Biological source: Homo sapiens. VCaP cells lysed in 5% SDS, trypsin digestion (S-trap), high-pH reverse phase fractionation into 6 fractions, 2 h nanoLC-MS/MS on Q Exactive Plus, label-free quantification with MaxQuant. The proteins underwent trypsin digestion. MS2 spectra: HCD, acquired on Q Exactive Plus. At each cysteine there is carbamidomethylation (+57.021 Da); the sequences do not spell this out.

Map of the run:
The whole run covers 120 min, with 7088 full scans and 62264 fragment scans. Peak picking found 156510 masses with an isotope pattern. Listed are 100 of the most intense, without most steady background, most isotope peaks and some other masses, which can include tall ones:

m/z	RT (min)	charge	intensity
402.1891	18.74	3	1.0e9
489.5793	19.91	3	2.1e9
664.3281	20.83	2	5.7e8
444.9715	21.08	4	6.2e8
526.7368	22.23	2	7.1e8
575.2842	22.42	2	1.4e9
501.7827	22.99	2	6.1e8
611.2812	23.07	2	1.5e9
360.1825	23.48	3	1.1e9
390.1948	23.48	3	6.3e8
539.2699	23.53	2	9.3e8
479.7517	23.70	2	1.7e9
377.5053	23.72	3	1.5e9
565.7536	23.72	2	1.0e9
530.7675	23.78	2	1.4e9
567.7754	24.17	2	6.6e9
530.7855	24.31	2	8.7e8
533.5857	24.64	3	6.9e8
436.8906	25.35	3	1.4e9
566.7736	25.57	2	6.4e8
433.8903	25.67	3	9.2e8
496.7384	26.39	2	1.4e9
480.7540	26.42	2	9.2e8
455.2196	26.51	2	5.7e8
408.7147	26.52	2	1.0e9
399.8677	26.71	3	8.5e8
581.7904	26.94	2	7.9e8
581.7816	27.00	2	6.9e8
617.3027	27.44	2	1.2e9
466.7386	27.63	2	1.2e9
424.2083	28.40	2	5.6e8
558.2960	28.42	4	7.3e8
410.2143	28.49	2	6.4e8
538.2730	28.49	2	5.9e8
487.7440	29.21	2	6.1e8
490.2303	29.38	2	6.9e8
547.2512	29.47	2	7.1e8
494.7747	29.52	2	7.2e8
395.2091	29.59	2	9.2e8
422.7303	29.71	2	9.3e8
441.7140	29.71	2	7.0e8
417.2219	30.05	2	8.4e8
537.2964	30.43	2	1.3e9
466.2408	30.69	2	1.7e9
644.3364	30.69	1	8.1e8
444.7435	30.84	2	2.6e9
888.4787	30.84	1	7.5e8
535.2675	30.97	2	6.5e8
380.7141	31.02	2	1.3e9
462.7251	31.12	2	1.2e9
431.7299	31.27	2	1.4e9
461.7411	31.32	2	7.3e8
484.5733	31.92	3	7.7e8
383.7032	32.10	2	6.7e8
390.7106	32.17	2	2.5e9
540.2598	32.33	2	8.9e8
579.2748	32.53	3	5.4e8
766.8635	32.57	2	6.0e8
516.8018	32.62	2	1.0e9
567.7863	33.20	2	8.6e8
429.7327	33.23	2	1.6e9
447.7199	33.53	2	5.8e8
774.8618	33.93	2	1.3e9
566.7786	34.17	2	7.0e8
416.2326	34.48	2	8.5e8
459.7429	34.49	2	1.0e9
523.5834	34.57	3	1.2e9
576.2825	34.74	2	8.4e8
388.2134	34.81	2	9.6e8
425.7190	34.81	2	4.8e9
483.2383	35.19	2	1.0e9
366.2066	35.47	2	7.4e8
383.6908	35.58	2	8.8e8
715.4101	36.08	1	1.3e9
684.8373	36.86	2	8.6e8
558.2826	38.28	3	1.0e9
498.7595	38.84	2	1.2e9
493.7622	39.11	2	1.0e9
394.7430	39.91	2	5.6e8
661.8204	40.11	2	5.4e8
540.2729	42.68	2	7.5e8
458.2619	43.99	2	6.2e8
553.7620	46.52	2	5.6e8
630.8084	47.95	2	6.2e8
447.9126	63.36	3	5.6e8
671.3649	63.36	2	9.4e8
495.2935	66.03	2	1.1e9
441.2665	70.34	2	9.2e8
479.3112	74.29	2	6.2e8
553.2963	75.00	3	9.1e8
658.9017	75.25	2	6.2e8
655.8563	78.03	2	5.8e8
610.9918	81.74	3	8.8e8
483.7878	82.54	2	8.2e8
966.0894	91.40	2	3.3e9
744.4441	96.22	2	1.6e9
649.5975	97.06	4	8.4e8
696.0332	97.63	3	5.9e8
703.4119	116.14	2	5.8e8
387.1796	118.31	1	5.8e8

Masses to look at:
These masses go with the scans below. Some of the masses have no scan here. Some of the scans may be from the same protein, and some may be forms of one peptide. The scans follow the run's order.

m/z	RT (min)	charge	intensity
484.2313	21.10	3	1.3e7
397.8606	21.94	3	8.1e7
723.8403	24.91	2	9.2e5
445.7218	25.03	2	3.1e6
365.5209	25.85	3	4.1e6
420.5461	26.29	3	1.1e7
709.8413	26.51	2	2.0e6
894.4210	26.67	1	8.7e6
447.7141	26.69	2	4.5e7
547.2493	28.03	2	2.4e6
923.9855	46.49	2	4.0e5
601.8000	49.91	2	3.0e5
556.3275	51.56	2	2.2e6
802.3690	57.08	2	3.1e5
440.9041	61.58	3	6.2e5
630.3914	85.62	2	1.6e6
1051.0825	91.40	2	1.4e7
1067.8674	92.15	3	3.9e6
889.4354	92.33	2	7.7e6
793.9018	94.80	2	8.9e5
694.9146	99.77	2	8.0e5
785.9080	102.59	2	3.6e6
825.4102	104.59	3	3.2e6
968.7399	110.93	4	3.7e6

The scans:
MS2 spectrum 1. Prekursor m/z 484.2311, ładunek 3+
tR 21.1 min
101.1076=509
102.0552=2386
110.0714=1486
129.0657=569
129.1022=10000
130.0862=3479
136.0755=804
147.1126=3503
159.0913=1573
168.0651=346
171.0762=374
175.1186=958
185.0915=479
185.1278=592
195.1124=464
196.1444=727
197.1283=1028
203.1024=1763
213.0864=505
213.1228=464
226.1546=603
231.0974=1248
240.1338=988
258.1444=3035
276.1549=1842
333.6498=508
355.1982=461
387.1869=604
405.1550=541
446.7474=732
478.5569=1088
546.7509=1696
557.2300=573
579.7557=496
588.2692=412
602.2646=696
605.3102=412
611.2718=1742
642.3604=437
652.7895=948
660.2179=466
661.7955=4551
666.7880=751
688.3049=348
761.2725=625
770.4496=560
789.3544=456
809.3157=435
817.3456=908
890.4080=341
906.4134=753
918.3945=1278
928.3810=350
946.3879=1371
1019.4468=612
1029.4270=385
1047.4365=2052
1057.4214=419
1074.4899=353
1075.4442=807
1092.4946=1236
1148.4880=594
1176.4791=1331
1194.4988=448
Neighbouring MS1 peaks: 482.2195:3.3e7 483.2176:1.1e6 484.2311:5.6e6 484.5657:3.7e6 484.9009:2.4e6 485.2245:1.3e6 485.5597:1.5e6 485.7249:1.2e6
Interpreted peaks: a(1) at 101.1076; immonium E at 102.0552; y(1)-H2O at 129.1022; y(1)-NH3 at 130.0862; y(1) at 147.1126; immonium W at 159.0913; y(3)²⁺ at 203.1024; internal TE-H2O at 213.0864; b(2)-NH3 at 213.1228; internal TE at 231.0974; y(2)-H2O at 258.1444; y(2) at 276.1549; y(3)-H2O at 387.1869; p-NH3³⁺ at 478.5569; y(8)²⁺ at 546.7509; b(9)-NH3²⁺ at 579.7557; b(9)²⁺ at 588.2692; y(9)-H2O²⁺ at 602.2646; y(9)²⁺ at 611.2718; b(10)²⁺ at 652.7895; y(10)²⁺ at 661.7955; y(7) at 906.4134; y(8)-H2O at 1074.4899; y(8) at 1092.4946
Hits: {"KTEWSREEEEK": 0.99}

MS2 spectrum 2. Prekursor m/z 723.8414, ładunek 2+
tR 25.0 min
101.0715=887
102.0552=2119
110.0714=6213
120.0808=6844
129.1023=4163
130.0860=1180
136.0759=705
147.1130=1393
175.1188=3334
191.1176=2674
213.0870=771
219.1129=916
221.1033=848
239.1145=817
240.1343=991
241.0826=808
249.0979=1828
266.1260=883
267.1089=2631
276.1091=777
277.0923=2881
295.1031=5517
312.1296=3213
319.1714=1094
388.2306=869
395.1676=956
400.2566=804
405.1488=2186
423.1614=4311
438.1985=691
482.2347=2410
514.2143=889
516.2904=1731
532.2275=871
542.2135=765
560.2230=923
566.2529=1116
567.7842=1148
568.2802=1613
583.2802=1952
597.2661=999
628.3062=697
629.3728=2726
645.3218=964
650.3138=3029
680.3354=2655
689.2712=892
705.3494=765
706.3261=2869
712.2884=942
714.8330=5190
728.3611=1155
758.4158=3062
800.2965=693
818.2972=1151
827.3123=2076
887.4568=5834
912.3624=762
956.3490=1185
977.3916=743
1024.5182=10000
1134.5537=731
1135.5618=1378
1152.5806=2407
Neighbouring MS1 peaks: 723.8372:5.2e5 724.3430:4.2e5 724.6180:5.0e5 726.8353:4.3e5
Interpreted peaks: immonium Q at 101.0715; immonium E at 102.0552; immonium H at 110.0714; y(1) at 175.1188; internal HQ at 266.1260; a(2) at 267.1089; b(2)-H2O at 277.0923; b(2) at 295.1031; y(3) at 388.2306; a(3) at 395.1676; b(3)-H2O at 405.1488; b(3) at 423.1614; y(4) at 516.2904; a(4) at 532.2275; b(4)-H2O at 542.2135; b(4) at 560.2230; y(9)-H2O²⁺ at 567.7842; y(9)-NH3²⁺ at 568.2802; y(5) at 629.3728; y(10)²⁺ at 645.3218; b(5) at 689.2712; p-H2O²⁺ at 714.8330; y(6) at 758.4158; b(6)-H2O at 800.2965; b(6) at 818.2972; y(7) at 887.4568; y(8) at 1024.5182; y(9)-H2O at 1134.5537; y(9)-NH3 at 1135.5618; y(9) at 1152.5806
Hits: {"(fo)-EHQHEEIQNVR": 0.85}

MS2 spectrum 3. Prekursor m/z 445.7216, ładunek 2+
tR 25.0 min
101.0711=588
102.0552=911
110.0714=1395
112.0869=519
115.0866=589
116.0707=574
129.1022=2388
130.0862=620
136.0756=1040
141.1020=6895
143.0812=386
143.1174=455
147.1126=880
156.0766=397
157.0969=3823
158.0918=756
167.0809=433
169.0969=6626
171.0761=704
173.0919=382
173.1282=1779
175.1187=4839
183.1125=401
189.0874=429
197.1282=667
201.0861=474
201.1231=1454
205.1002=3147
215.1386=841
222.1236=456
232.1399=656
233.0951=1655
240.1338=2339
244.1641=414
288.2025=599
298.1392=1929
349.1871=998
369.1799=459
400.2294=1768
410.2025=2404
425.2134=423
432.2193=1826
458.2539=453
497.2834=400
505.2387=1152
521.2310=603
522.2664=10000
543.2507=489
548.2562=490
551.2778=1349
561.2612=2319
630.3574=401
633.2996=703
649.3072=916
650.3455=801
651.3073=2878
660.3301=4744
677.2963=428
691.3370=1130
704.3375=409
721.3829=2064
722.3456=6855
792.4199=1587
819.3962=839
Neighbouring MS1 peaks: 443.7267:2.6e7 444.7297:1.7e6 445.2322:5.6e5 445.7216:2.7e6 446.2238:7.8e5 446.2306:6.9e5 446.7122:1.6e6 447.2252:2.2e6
Interpreted peaks: immonium E at 102.0552; immonium R-NH3 at 112.0869; immonium Y at 136.0756; a(2) at 141.1020; y(1)-NH3 at 158.0918; b(2) at 169.0969; internal AE-CO at 173.0919; y(1) at 175.1187; internal AE at 201.0861; b(3)-H2O at 222.1236; b(3) at 240.1338; internal PAE at 298.1392; b(4) at 369.1799; y(7)²⁺ at 410.2025; y(3) at 425.2134; y(4)-NH3 at 505.2387; y(4) at 522.2664; y(5)-H2O at 633.2996; y(5) at 651.3073; y(6)-H2O at 704.3375; y(6) at 722.3456; y(7) at 819.3962
Hits: {"APAEPSYR": 0.99}

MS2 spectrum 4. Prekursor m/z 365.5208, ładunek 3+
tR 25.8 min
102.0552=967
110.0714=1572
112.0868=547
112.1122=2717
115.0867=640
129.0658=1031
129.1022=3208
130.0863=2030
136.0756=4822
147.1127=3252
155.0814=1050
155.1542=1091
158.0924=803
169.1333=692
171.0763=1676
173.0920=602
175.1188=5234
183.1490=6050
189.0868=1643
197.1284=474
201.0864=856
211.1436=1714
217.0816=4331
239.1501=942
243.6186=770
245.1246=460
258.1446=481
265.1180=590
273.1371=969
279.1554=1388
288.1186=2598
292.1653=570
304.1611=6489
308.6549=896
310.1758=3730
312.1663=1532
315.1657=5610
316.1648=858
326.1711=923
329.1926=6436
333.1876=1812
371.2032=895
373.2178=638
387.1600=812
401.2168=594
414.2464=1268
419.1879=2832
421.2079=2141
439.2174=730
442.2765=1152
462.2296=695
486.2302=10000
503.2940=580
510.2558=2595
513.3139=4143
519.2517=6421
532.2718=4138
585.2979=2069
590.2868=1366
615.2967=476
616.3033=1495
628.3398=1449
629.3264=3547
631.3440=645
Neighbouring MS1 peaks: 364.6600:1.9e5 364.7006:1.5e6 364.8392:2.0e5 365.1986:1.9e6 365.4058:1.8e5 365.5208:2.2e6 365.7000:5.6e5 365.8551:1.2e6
Interpreted peaks: immonium E at 102.0552; immonium R-NH3 at 112.0868; y(1)-H2O at 129.1022; y(1)-NH3 at 130.0863; immonium Y at 136.0756; y(1) at 147.1127; b(2)-NH3 at 239.1501; b(4)²⁺ at 243.6186; y(2)-H2O at 292.1653; y(2) at 310.1758; b(3) at 371.2032; internal RDD at 387.1600; y(3)-H2O at 421.2079; y(3) at 439.2174; b(4) at 486.2302; y(4) at 510.2558; b(5) at 585.2979
Hits: {"VRDDVAEYK": 0.99}

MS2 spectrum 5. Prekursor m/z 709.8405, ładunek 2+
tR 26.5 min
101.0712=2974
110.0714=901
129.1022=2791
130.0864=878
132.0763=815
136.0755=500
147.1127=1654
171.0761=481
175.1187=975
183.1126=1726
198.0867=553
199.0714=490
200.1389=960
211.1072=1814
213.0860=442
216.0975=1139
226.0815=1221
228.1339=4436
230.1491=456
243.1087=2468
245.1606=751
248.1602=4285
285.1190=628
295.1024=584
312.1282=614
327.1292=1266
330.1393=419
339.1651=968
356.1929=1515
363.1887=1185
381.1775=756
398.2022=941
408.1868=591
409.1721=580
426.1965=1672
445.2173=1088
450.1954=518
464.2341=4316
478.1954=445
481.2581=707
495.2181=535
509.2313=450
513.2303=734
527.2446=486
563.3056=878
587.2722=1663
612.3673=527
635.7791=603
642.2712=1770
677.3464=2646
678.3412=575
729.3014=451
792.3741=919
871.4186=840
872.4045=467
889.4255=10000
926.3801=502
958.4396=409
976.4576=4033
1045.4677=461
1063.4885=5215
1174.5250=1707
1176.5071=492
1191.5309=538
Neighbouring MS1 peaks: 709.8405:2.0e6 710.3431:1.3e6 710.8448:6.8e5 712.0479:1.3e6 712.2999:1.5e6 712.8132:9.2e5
Interpreted peaks: immonium Q at 101.0712; y(1)-H2O at 129.1022; y(1)-NH3 at 130.0864; y(1) at 147.1127; internal QS-H2O at 198.0867; a(2) at 200.1389; b(2)-NH3 at 211.1072; internal PD at 213.0860; internal QS at 216.0975; b(2) at 228.1339; y(2)-H2O at 230.1491; internal NQ at 243.1087; y(2) at 248.1602; internal NQS-H2O at 312.1282; internal PDN at 327.1292; internal NQS at 330.1393; b(3)-NH3 at 339.1651; b(3) at 356.1929; y(3) at 363.1887; b(4)-NH3 at 426.1965; y(8)²⁺ at 445.2173; y(4) at 464.2341; b(5)-NH3 at 513.2303; internal PDNVT at 527.2446; y(5) at 563.3056; y(11)-H2O²⁺ at 587.2722; internal PDNVTD at 642.2712; y(6) at 677.3464; y(7) at 792.3741; y(8)-H2O at 871.4186; y(8)-NH3 at 872.4045; y(8) at 889.4255; y(9)-H2O at 958.4396; y(9) at 976.4576; y(10) at 1063.4885; y(11)-NH3 at 1174.5250
Hits: {"LNQSSPDNVTDTK": 0.99}

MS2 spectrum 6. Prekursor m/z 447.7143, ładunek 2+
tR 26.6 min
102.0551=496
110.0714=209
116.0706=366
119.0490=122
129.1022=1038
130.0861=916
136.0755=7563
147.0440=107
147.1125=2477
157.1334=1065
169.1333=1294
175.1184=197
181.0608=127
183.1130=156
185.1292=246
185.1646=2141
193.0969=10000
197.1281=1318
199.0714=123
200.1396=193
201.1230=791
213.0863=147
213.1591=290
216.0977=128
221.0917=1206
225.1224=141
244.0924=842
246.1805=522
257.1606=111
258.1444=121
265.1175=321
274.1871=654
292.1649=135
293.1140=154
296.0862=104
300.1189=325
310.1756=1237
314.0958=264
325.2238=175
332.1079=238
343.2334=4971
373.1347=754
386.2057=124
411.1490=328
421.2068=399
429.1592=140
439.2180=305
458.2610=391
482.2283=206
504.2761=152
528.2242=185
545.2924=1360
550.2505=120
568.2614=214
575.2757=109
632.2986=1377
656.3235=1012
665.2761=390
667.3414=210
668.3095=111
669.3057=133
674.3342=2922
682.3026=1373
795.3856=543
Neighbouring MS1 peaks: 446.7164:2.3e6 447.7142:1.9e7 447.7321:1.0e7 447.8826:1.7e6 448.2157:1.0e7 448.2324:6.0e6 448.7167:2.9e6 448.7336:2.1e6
Interpreted peaks: immonium E at 102.0551; y(1)-H2O at 129.1022; y(1)-NH3 at 130.0861; immonium Y at 136.0755; y(1) at 147.1125; internal PV-CO at 169.1333; a(2) at 193.0969; internal PV at 197.1281; internal DP at 213.0863; b(2) at 221.0917; y(2) at 246.1805; internal YE-CO at 265.1175; internal YE at 293.1140; internal SDP at 300.1189; internal ESD-H2O at 314.0958; y(3)-H2O at 325.2238; internal ESD at 332.1079; y(3) at 343.2334; internal ESDP at 429.1592; y(4) at 458.2610; y(5) at 545.2924; y(6)-H2O at 656.3235; y(6) at 674.3342
Hits: {"GYESDPVK": 0.99}
Probably mixed in: VINEEYK (2+, m/z 447.73): b(2) at 213.1591; y(2) at 310.1756; y(3) at 439.2180; y(4) at 568.2614; y(5) at 682.3026; y(6) at 795.3856

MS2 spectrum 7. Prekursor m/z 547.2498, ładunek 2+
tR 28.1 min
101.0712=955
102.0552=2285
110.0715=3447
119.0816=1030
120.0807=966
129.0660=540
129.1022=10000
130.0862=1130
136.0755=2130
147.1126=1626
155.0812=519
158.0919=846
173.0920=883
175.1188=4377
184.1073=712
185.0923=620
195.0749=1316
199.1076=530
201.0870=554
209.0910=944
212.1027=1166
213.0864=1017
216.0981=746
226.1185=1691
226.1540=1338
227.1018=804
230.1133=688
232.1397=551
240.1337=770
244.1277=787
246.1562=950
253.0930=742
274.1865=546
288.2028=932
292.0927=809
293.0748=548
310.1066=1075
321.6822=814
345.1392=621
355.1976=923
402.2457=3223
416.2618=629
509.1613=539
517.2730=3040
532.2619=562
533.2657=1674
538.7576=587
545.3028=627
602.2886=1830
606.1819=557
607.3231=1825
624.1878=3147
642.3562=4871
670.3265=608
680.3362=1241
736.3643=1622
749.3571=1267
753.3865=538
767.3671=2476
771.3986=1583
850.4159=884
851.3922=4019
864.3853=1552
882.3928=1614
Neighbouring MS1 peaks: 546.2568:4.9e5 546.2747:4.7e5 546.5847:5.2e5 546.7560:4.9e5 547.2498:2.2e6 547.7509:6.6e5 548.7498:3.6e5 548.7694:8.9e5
Interpreted peaks: immonium Q at 101.0712; immonium E at 102.0552; immonium F at 120.0807; y(1)-NH3 at 158.0919; y(1) at 175.1188; b(2)-H2O at 212.1027; b(2)-NH3 at 213.0864; b(2) at 230.1133; b(3) at 345.1392; y(5) at 602.2886; y(6) at 749.3571; y(7) at 864.3853
Hits: {"TQDFPESNR": 0.98}

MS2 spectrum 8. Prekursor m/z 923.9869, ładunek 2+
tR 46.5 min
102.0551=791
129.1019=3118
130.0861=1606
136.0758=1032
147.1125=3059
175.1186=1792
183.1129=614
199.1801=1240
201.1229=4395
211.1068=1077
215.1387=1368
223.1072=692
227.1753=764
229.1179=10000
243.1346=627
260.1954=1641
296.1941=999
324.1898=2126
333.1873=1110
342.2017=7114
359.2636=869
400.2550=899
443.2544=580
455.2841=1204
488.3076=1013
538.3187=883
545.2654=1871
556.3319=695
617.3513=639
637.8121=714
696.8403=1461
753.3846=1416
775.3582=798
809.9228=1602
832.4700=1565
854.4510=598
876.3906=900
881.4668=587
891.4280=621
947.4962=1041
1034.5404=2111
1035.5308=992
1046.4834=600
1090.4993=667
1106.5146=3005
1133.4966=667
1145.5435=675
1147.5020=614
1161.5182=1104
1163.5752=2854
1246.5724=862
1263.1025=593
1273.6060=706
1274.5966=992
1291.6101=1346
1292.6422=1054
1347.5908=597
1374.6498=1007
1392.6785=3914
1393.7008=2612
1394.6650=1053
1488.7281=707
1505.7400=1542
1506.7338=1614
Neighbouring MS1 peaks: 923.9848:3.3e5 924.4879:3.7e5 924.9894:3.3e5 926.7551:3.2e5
Interpreted peaks: a(1) at 102.0551; y(1)-H2O at 129.1019; y(1)-NH3 at 130.0861; y(1) at 147.1125; internal IL-CO at 199.1801; a(2) at 201.1229; b(2)-H2O at 211.1068; internal LT at 215.1387; internal IL at 227.1753; b(2) at 229.1179; y(2) at 260.1954; b(3)-H2O at 324.1898; b(3) at 342.2017; y(3) at 359.2636; b(4) at 455.2841; y(4) at 488.3076; b(5)-H2O at 538.3187; b(5) at 556.3319; y(5) at 617.3513; y(11)-NH3²⁺ at 637.8121; y(12)²⁺ at 696.8403; y(13)²⁺ at 753.3846; y(14)²⁺ at 809.9228; y(7) at 832.4700; y(8) at 947.4962; y(9) at 1034.5404; y(10) at 1163.5752; y(11)-H2O at 1273.6060; y(11)-NH3 at 1274.5966; y(12)-H2O at 1374.6498; y(12) at 1392.6785; y(13) at 1505.7400; y(13)+i at 1506.7338
Hits: {"EVILTQESDSKEEVIK": 0.99}

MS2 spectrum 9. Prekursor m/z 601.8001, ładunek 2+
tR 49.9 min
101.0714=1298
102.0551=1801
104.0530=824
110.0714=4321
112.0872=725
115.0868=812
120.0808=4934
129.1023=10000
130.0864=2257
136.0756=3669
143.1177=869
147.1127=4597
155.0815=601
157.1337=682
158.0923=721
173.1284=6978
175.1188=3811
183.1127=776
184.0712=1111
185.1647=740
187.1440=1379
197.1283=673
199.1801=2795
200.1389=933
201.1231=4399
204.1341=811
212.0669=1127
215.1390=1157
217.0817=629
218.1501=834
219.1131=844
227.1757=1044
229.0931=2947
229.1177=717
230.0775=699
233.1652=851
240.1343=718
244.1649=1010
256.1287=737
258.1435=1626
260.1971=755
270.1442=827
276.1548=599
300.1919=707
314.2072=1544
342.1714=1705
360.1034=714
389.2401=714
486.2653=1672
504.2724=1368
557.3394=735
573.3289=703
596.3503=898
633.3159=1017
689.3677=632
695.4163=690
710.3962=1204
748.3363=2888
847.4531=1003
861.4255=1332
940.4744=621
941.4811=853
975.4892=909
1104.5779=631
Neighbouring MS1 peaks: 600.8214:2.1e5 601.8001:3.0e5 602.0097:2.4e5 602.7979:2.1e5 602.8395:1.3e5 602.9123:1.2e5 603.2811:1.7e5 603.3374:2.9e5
Interpreted peaks: immonium E at 102.0551; y(1)-H2O at 129.1023; y(1)-NH3 at 130.0864; y(1) at 147.1127; b(2)-NH3 at 212.0669; b(2) at 229.0931; y(2)-H2O at 258.1435; y(2) at 276.1548; b(3) at 342.1714; internal N(deam)ED at 360.1034; y(3) at 389.2401; y(4) at 504.2724; y(5) at 633.3159; y(6) at 748.3363; y(7) at 861.4255
Hits: {"NNLLN(deam)EDLEK": 0.99}

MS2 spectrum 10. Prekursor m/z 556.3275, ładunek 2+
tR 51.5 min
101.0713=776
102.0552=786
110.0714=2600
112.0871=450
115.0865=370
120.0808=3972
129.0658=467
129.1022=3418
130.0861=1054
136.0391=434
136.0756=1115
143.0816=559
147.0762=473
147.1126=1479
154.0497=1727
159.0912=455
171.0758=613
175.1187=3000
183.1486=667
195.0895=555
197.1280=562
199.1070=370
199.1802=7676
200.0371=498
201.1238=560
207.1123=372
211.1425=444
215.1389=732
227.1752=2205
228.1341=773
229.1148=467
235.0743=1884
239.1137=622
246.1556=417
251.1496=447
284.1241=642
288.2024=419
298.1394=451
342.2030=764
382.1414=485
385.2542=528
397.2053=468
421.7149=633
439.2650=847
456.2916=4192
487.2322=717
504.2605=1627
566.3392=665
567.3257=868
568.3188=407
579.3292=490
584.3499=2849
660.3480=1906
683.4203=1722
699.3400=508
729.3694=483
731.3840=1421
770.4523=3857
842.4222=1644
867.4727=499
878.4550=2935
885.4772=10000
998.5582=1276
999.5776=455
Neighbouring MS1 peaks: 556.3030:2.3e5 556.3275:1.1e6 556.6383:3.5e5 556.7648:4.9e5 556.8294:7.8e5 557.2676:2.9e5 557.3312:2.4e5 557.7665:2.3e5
Interpreted peaks: immonium Q at 101.0713; immonium R-NH3 at 112.0871; y(1) at 175.1187; internal PI-CO at 183.1486; a(2) at 199.1802; internal PI at 211.1425; b(2) at 227.1752; internal VQ at 228.1341; y(2) at 246.1556; b(3) at 342.2030; y(4)-NH3 at 439.2650; y(4) at 456.2916; y(5)-NH3 at 567.3257; y(5) at 584.3499; y(6) at 683.4203; y(7) at 770.4523; y(8)-H2O at 867.4727; y(8) at 885.4772; y(9) at 998.5582
Hits: {"LLDSVQPIAR": 0.99}
Probably mixed in: SM(ox)FAGVPTMR (2+, m/z 556.77): b(2) at 235.0743; b(3) at 382.1414; y(4) at 504.2605; y(6) at 660.3480; y(7) at 731.3840; y(8) at 878.4550

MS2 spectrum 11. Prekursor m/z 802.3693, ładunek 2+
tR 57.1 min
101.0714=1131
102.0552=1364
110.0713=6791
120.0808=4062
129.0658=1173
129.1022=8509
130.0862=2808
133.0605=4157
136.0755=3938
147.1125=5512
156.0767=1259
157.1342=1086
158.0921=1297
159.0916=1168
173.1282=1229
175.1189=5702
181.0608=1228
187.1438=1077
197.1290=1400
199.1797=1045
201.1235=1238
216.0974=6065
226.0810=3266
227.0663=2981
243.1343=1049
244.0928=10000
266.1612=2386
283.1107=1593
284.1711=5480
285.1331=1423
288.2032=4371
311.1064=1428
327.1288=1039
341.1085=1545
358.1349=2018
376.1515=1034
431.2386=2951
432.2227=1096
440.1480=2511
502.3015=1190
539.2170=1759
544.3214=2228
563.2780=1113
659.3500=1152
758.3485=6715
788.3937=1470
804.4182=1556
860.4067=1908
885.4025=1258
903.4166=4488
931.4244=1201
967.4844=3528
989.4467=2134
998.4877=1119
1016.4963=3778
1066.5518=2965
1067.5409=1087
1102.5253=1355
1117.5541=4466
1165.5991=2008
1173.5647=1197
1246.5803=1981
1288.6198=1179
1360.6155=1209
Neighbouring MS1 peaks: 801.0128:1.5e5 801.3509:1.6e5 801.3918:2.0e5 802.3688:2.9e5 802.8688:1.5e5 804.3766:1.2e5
Interpreted peaks: immonium Q at 101.0714; immonium E at 102.0552; immonium H at 110.0713; immonium F at 120.0808; y(1)-H2O at 129.1022; y(1)-NH3 at 130.0862; y(1) at 147.1125; a(2) at 216.0974; b(2)-H2O at 226.0810; b(2)-NH3 at 227.0663; b(2) at 244.0928; y(2)-H2O at 266.1612; y(2) at 284.1711; internal FH at 285.1331; b(3)-NH3 at 341.1085; b(3) at 358.1349; y(3) at 431.2386; y(4) at 544.3214; y(5) at 659.3500; y(6) at 788.3937; y(7)-H2O at 885.4025; y(7) at 903.4166; y(8)-H2O at 998.4877; y(8) at 1016.4963; y(9) at 1117.5541; y(10) at 1246.5803; y(11) at 1360.6155
Hits: {"DQNETLDEDLFHK": 0.99}

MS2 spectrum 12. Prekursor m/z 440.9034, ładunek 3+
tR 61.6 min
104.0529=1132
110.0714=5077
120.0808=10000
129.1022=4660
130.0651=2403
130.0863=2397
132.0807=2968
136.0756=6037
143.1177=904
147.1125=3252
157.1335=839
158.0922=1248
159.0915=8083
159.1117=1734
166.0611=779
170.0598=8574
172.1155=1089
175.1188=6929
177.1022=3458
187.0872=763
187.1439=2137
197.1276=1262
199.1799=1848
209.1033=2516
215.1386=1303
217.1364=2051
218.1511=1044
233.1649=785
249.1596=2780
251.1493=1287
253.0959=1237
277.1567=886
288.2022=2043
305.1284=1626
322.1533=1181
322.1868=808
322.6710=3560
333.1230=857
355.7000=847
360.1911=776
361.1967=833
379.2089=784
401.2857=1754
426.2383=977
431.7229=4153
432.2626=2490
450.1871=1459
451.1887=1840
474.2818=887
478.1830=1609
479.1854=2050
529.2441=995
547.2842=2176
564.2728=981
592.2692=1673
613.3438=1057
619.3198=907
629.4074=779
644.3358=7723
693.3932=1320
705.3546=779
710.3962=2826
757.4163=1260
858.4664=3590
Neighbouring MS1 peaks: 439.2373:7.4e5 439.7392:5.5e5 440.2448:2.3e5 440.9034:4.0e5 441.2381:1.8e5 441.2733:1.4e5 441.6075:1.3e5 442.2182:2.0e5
Interpreted peaks: immonium Y at 136.0756; y(1)-NH3 at 158.0922; immonium W at 159.0915; y(1) at 175.1188; a(2) at 322.1533; y(5)²⁺ at 322.6710; y(6)²⁺ at 379.2089; y(3) at 432.2626; y(4) at 547.2842; b(4) at 564.2728; y(5) at 644.3358; y(6) at 757.4163; y(7) at 858.4664
Hits: {"WYITLPDKER": 0.99}

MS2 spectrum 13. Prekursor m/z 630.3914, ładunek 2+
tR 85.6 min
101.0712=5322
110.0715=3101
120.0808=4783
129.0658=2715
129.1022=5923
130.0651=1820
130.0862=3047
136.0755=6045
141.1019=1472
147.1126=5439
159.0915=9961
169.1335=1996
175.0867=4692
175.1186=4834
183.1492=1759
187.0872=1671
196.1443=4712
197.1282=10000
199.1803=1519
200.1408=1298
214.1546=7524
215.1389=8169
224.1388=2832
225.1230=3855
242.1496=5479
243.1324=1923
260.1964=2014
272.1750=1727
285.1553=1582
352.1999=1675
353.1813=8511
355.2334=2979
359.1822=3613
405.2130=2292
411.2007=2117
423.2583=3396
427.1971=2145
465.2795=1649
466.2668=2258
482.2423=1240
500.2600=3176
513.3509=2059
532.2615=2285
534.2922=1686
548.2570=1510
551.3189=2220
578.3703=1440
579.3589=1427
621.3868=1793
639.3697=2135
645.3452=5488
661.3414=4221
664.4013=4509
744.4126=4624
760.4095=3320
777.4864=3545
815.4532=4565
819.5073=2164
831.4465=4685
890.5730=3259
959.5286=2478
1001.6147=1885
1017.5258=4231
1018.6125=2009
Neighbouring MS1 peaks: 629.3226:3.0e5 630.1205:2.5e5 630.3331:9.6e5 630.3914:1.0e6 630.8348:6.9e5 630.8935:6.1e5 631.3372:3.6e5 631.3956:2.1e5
Interpreted peaks: a(1) at 101.0712; y(1)-H2O at 129.1022; y(1)-NH3 at 130.0862; immonium Y at 136.0755; y(1) at 147.1126; a(2) at 214.1546; b(2)-H2O at 224.1388; b(2)-NH3 at 225.1230; b(2) at 242.1496; y(2) at 260.1964; b(3)-H2O at 352.1999; b(3)-NH3 at 353.1813; internal IQL at 355.2334; internal LQY at 405.2130; y(3) at 423.2583; b(4)-H2O at 465.2795; b(4)-NH3 at 466.2668; y(4)-NH3 at 534.2922; y(4) at 551.3189; b(5)-H2O at 578.3703; p-H2O²⁺ at 621.3868; y(5) at 664.4013; y(6) at 777.4864; b(7)-H2O at 819.5073; y(7) at 890.5730
Hits: {"QIQLLLQYLK": 0.99}

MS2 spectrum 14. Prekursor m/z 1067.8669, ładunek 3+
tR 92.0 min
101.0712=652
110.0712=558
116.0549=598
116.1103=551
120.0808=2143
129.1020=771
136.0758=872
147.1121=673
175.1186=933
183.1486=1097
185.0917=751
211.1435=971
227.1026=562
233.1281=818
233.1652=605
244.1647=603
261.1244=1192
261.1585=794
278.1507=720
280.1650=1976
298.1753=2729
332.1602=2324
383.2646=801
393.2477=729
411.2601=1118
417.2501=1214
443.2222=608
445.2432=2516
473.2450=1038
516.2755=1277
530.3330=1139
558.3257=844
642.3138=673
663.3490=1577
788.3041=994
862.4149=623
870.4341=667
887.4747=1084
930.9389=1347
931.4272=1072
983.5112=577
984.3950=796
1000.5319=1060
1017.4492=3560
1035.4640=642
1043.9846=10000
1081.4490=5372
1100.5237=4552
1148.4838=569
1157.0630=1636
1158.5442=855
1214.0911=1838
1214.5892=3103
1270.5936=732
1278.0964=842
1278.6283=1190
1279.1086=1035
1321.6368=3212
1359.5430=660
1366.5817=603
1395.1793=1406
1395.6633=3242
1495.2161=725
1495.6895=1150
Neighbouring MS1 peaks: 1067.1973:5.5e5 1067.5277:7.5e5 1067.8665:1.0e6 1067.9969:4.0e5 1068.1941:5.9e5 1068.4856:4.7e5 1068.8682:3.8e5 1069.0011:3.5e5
Interpreted peaks: immonium Q at 101.0712; immonium F at 120.0808; immonium Y at 136.0758; y(1) at 175.1186; a(2) at 183.1486; b(2) at 211.1435; b(3)-H2O at 280.1650; b(3) at 298.1753; a(4) at 383.2646; b(4)-H2O at 393.2477; b(4) at 411.2601; internal SQNI at 443.2222; internal PSLF at 445.2432; y(5) at 473.2450; a(5) at 530.3330; b(5) at 558.3257; y(10) at 862.4149; b(8)-NH3 at 870.4341; b(9)-NH3 at 983.5112; y(24)-NH3²⁺ at 1270.5936; y(24)²⁺ at 1279.1086
Hits: {"LPSLFSQNIIPEYGM(ox)FQGMR(me)GGGAFPGGSR": 0.20, "LPSLFSQNIIPEYGMFQGM(ox)R(me)GGGAFPGGSR": 0.15}
The site of the modification is ambiguous.

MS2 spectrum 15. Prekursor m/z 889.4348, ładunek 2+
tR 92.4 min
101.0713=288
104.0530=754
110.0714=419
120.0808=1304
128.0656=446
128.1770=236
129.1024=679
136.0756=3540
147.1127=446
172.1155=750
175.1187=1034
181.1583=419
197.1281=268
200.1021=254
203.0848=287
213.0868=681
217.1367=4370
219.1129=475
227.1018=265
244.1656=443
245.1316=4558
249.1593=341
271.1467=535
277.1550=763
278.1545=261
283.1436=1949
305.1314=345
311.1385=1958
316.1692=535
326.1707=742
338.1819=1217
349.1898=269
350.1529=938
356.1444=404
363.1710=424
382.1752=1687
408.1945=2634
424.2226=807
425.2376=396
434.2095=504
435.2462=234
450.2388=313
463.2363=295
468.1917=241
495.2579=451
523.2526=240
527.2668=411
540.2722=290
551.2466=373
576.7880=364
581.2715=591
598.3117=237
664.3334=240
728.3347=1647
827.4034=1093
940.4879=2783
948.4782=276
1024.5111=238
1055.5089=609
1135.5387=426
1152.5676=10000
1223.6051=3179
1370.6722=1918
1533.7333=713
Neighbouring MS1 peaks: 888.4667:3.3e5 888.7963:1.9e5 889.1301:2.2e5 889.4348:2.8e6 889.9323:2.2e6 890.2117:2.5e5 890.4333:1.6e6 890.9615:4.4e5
Interpreted peaks: immonium M at 104.0530; immonium F at 120.0808; immonium Y at 136.0756; y(1) at 175.1187; internal PD at 213.0868; a(2) at 217.1367; internal FA at 219.1129; b(2) at 245.1316; internal LY-CO at 249.1593; internal LY at 277.1550; internal YF-CO at 283.1436; internal YF at 311.1385; internal PDL at 326.1707; y(2) at 338.1819; internal YFA at 382.1752; b(3) at 408.1945; internal LYF at 424.2226; internal PDLV at 425.2376; internal LYFA at 495.2579; y(9)²⁺ at 576.7880; y(4) at 581.2715; y(5) at 728.3347; y(6) at 827.4034; y(7) at 940.4879; y(8) at 1055.5089; y(9)-NH3 at 1135.5387; y(9) at 1152.5676; y(10) at 1223.6051; y(11) at 1370.6722; y(12) at 1533.7333
Hits: {"MLYFAPDLVFNEYR": 0.99}

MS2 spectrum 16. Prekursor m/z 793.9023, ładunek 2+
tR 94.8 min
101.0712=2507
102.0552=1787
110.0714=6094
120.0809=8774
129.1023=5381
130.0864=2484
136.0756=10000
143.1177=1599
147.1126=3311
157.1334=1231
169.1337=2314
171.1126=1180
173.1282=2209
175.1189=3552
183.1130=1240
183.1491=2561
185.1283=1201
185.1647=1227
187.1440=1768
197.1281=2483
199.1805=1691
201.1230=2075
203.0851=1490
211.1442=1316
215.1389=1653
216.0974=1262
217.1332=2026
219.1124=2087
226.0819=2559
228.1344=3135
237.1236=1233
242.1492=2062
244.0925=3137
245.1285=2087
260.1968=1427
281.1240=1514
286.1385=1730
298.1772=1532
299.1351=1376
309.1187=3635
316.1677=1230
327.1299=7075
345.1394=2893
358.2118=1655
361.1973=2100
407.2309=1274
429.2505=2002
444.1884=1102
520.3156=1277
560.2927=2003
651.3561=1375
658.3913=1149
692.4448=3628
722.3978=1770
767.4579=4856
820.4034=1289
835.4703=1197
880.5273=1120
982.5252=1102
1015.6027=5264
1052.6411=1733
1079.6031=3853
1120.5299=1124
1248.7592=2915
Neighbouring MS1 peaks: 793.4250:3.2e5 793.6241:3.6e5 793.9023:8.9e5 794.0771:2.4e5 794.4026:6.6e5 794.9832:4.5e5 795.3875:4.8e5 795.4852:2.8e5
Interpreted peaks: a(1) at 102.0552; immonium F at 120.0809; y(1)-H2O at 129.1023; y(1)-NH3 at 130.0864; immonium Y at 136.0756; y(1) at 147.1126; a(2) at 216.0974; b(2)-H2O at 226.0819; b(2) at 244.0925; y(2) at 260.1968; internal LAM at 316.1677; b(3)-H2O at 327.1299; b(3) at 345.1394; internal PFL at 358.2118; y(3) at 407.2309; internal PFLA at 429.2505; y(4) at 520.3156; internal PFLAM at 560.2927; y(5) at 651.3561; y(6)-CH4SO at 658.3913; y(6) at 722.3978; y(7) at 835.4703; y(9)-CH4SO at 1015.6027; y(9) at 1079.6031
Hits: {"ENTYPFLAMIM(ox)LK": 0.99}

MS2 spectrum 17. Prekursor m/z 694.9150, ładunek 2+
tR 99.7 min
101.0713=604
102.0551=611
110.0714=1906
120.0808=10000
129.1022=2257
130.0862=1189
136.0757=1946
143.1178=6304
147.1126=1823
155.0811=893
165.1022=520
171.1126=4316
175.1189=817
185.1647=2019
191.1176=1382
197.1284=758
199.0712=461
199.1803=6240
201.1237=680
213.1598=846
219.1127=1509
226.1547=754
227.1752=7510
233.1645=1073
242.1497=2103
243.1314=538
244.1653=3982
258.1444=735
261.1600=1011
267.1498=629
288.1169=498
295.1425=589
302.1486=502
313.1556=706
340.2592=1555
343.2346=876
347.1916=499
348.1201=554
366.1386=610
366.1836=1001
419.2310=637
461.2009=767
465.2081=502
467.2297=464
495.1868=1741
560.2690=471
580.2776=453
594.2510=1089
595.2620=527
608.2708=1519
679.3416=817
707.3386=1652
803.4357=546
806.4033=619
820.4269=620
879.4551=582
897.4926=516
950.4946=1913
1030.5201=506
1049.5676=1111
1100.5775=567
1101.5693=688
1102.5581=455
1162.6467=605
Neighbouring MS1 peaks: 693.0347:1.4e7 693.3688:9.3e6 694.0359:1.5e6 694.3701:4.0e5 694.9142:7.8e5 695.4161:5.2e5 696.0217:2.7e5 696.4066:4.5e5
Interpreted peaks: immonium E at 102.0551; immonium F at 120.0808; y(1)-H2O at 129.1022; y(1)-NH3 at 130.0862; y(1) at 147.1126; internal LV-CO at 185.1647; internal VP at 197.1284; a(2) at 199.1803; internal LV at 213.1598; y(2)-H2O at 226.1547; b(2) at 227.1752; internal EI at 243.1314; y(2) at 244.1653; b(3) at 340.2592; y(3) at 343.2346; internal W(diox)E at 348.1201; internal W(diox)EI at 461.2009; internal FW(diox)E at 495.1868; internal W(diox)EIV at 560.2690; internal VFW(diox)E at 594.2510; internal FW(diox)EI at 608.2708; y(6) at 803.4357; y(7) at 950.4946; y(8) at 1049.5676; y(9) at 1162.6467
Hits: {"LLLVFW(diox)EIVPK": 0.85}

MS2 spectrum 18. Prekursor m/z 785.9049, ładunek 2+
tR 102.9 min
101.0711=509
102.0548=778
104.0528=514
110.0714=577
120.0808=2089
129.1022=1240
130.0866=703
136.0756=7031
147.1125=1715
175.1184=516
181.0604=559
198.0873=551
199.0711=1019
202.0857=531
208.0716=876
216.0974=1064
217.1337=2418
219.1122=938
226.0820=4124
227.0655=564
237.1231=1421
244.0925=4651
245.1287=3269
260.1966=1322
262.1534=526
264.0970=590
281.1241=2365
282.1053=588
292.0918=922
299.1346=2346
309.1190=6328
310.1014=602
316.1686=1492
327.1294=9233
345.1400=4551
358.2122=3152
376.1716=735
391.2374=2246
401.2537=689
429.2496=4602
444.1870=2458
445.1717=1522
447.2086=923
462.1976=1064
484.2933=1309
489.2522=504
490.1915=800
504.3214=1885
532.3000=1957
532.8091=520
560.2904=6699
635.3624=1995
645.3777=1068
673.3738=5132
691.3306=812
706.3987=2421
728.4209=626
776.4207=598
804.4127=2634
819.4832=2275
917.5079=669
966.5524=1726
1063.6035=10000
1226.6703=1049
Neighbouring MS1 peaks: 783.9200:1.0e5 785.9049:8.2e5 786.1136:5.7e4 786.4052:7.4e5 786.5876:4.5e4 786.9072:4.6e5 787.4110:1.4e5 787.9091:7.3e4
Relative to scan 16, this peptide measures about 15.99 Da lighter. The peaks in common include scan 16's b(2), b(3), y(1) and y(2). Moved by the same mass: scan 16's y(3) to 391.2374, y(4) to 504.3214, y(5) to 635.3624, y(6) to 706.3987, y(7) to 819.4832.
Interpreted peaks: a(1) at 102.0548; immonium M at 104.0528; immonium F at 120.0808; y(1)-H2O at 129.1022; y(1)-NH3 at 130.0866; immonium Y at 136.0756; y(1) at 147.1125; a(2) at 216.0974; internal PF-CO at 217.1337; b(2)-H2O at 226.0820; b(2)-NH3 at 227.0655; b(2) at 244.0925; internal PF at 245.1287; y(2) at 260.1966; internal LAM at 316.1686; b(3)-H2O at 327.1294; b(3) at 345.1400; internal PFL at 358.2122; internal MIM at 376.1716; y(3) at 391.2374; internal PFLA at 429.2496; internal AMIM at 447.2086; b(4)-H2O at 490.1915; y(4) at 504.3214; y(9)²⁺ at 532.3000; internal PFLAM at 560.2904; y(5) at 635.3624; internal PFLAMI at 673.3738; y(6) at 706.3987; y(7) at 819.4832; y(8) at 966.5524; y(9) at 1063.6035; y(10) at 1226.6703
Hits: {"ENTYPFLAMIMLK": 0.99}

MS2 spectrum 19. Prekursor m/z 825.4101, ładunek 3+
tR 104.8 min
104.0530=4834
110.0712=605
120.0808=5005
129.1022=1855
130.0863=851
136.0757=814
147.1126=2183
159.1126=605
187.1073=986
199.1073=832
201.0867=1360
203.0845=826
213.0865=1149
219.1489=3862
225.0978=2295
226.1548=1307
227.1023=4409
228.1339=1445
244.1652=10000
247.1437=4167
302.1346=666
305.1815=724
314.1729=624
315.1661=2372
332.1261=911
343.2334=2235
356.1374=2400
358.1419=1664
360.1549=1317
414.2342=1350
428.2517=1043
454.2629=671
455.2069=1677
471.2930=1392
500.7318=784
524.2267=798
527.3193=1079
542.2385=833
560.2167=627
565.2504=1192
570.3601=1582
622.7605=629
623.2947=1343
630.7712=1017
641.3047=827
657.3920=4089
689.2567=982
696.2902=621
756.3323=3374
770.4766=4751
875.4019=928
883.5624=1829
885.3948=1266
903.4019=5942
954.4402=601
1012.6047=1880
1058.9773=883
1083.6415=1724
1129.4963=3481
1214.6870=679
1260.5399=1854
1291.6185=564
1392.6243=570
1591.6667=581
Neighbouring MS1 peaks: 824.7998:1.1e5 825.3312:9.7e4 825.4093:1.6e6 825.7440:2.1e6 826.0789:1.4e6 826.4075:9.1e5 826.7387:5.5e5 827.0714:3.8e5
Interpreted peaks: immonium M at 104.0530; immonium H at 110.0712; immonium F at 120.0808; y(1)-H2O at 129.1022; y(1)-NH3 at 130.0863; y(1) at 147.1126; internal VS-CO at 159.1126; internal VS at 187.1073; internal PE-CO at 199.1073; internal AE at 201.0867; internal MA at 203.0845; b(2) at 225.0978; y(2)-H2O at 226.1548; internal PE at 227.1023; internal VQ at 228.1339; y(2) at 244.1652; internal SVD at 302.1346; internal AEI at 314.1729; internal SVQ at 315.1661; internal MAE at 332.1261; y(3) at 343.2334; b(3) at 356.1374; internal PEM at 358.1419; internal DFP at 360.1549; internal SVQV at 414.2342; internal ISVQ at 428.2517; y(4)-NH3 at 454.2629; b(4) at 455.2069; y(4) at 471.2930; b(9)²⁺ at 500.7318; b(5)-H2O at 524.2267; b(5) at 542.2385; internal PEMMA at 560.2167; b(10)²⁺ at 565.2504; y(5) at 570.3601; b(6)-H2O at 623.2947; b(11)²⁺ at 630.7712; b(6) at 641.3047; y(6) at 657.3920; b(12)²⁺ at 696.2902; b(7) at 756.3323; y(7) at 770.4766; a(8) at 875.4019; y(8) at 883.5624; b(8)-H2O at 885.3948; b(8) at 903.4019; y(9) at 1012.6047; y(10) at 1083.6415; b(10) at 1129.4963; y(11) at 1214.6870; b(11) at 1260.5399; b(14) at 1591.6667
Hits: {"SHMVSVDFPEMMAEIISVQVPK": 0.99}

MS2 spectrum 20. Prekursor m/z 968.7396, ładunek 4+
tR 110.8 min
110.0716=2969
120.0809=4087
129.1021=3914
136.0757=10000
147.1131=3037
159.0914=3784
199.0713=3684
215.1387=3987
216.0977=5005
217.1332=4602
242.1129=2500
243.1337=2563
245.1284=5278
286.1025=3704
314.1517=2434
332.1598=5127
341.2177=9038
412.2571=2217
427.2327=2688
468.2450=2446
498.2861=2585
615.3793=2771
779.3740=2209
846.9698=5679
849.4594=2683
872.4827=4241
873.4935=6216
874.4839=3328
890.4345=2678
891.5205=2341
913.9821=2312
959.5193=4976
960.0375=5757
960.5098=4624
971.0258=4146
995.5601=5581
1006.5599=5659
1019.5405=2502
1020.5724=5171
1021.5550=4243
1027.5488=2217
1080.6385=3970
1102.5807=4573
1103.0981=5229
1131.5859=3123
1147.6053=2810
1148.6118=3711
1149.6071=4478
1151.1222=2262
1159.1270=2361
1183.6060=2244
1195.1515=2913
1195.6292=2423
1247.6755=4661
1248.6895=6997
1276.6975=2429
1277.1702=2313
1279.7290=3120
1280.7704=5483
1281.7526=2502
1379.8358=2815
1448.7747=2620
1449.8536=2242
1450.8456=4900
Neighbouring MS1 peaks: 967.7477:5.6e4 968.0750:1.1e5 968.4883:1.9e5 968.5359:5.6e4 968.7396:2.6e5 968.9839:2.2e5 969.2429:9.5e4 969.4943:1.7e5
Interpreted peaks: immonium H at 110.0716; y(1)-H2O at 129.1021; immonium Y at 136.0757; y(1) at 147.1131; b(2)-H2O at 199.0713; b(3)-H2O at 286.1025; y(5) at 615.3793; y(7) at 891.5205; y(8) at 1006.5599; y(20)²⁺ at 1103.0981; y(21)-NH3²⁺ at 1151.1222; y(22)²⁺ at 1195.1515; y(23)²⁺ at 1276.6975
Hits: {"DTSPGSAYQEGGGLYALGLIHAN(deam)HGGDIIDYLLNQLK": 0.35, "DTSPGSAYQEGGGLYALGLIHANHGGDIIDYLLNQLK as its M+1 isotope": 0.15}
Either deamidation, or the instrument picked a heavier isotope.

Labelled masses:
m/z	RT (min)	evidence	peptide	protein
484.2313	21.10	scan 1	KTEWSREEEEK	CDC5L
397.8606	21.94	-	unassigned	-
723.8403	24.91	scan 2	(fo)-EHQHEEIQNVR	ATL3
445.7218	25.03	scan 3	APAEPSYR	SETDB1
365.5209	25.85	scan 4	VRDDVAEYK	BYSL
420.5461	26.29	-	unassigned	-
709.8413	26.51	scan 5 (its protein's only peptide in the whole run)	LNQSSPDNVTDTK	CAMSAP2 (rests on one peptide)
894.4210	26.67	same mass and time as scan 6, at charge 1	GYESDPVK	TOP2B
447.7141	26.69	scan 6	GYESDPVK	TOP2B
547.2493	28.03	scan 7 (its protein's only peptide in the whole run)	TQDFPESNR	FIGNL1 (rests on one peptide)
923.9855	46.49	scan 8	EVILTQESDSKEEVIK	TBC1D23
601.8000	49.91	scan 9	NNLLN(deam)EDLEK	PACSIN1
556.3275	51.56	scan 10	LLDSVQPIAR	AR
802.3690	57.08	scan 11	DQNETLDEDLFHK	FERMT1
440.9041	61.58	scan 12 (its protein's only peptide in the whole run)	WYITLPDKER	AP1S3 (rests on one peptide)
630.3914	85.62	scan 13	QIQLLLQYLK	INTS7
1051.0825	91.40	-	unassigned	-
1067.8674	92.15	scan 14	LPSLFSQNIIPEYGM(ox)FQGMR(me)GGGAFPGGSR (only a guess)	AKAP8L, if the peptide is right
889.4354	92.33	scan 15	MLYFAPDLVFNEYR	AR
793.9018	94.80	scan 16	ENTYPFLAMIM(ox)LK	FAF2
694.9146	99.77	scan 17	LLLVFW(diox)EIVPK	COPB1
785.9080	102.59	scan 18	ENTYPFLAMIMLK	FAF2
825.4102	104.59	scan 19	SHMVSVDFPEMMAEIISVQVPK	AR
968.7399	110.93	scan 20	DTSPGSAYQEGGGLYALGLIHAN(deam)HGGDIIDYLLNQLK (only a guess)	PSMD1, if the peptide is right

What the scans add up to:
- Scans 10, 15 and 19: 3 peptides of Androgen receptor (AR, P10275). These scans cover residues 762-775, 863-872 and 885-906 of its 920 residues.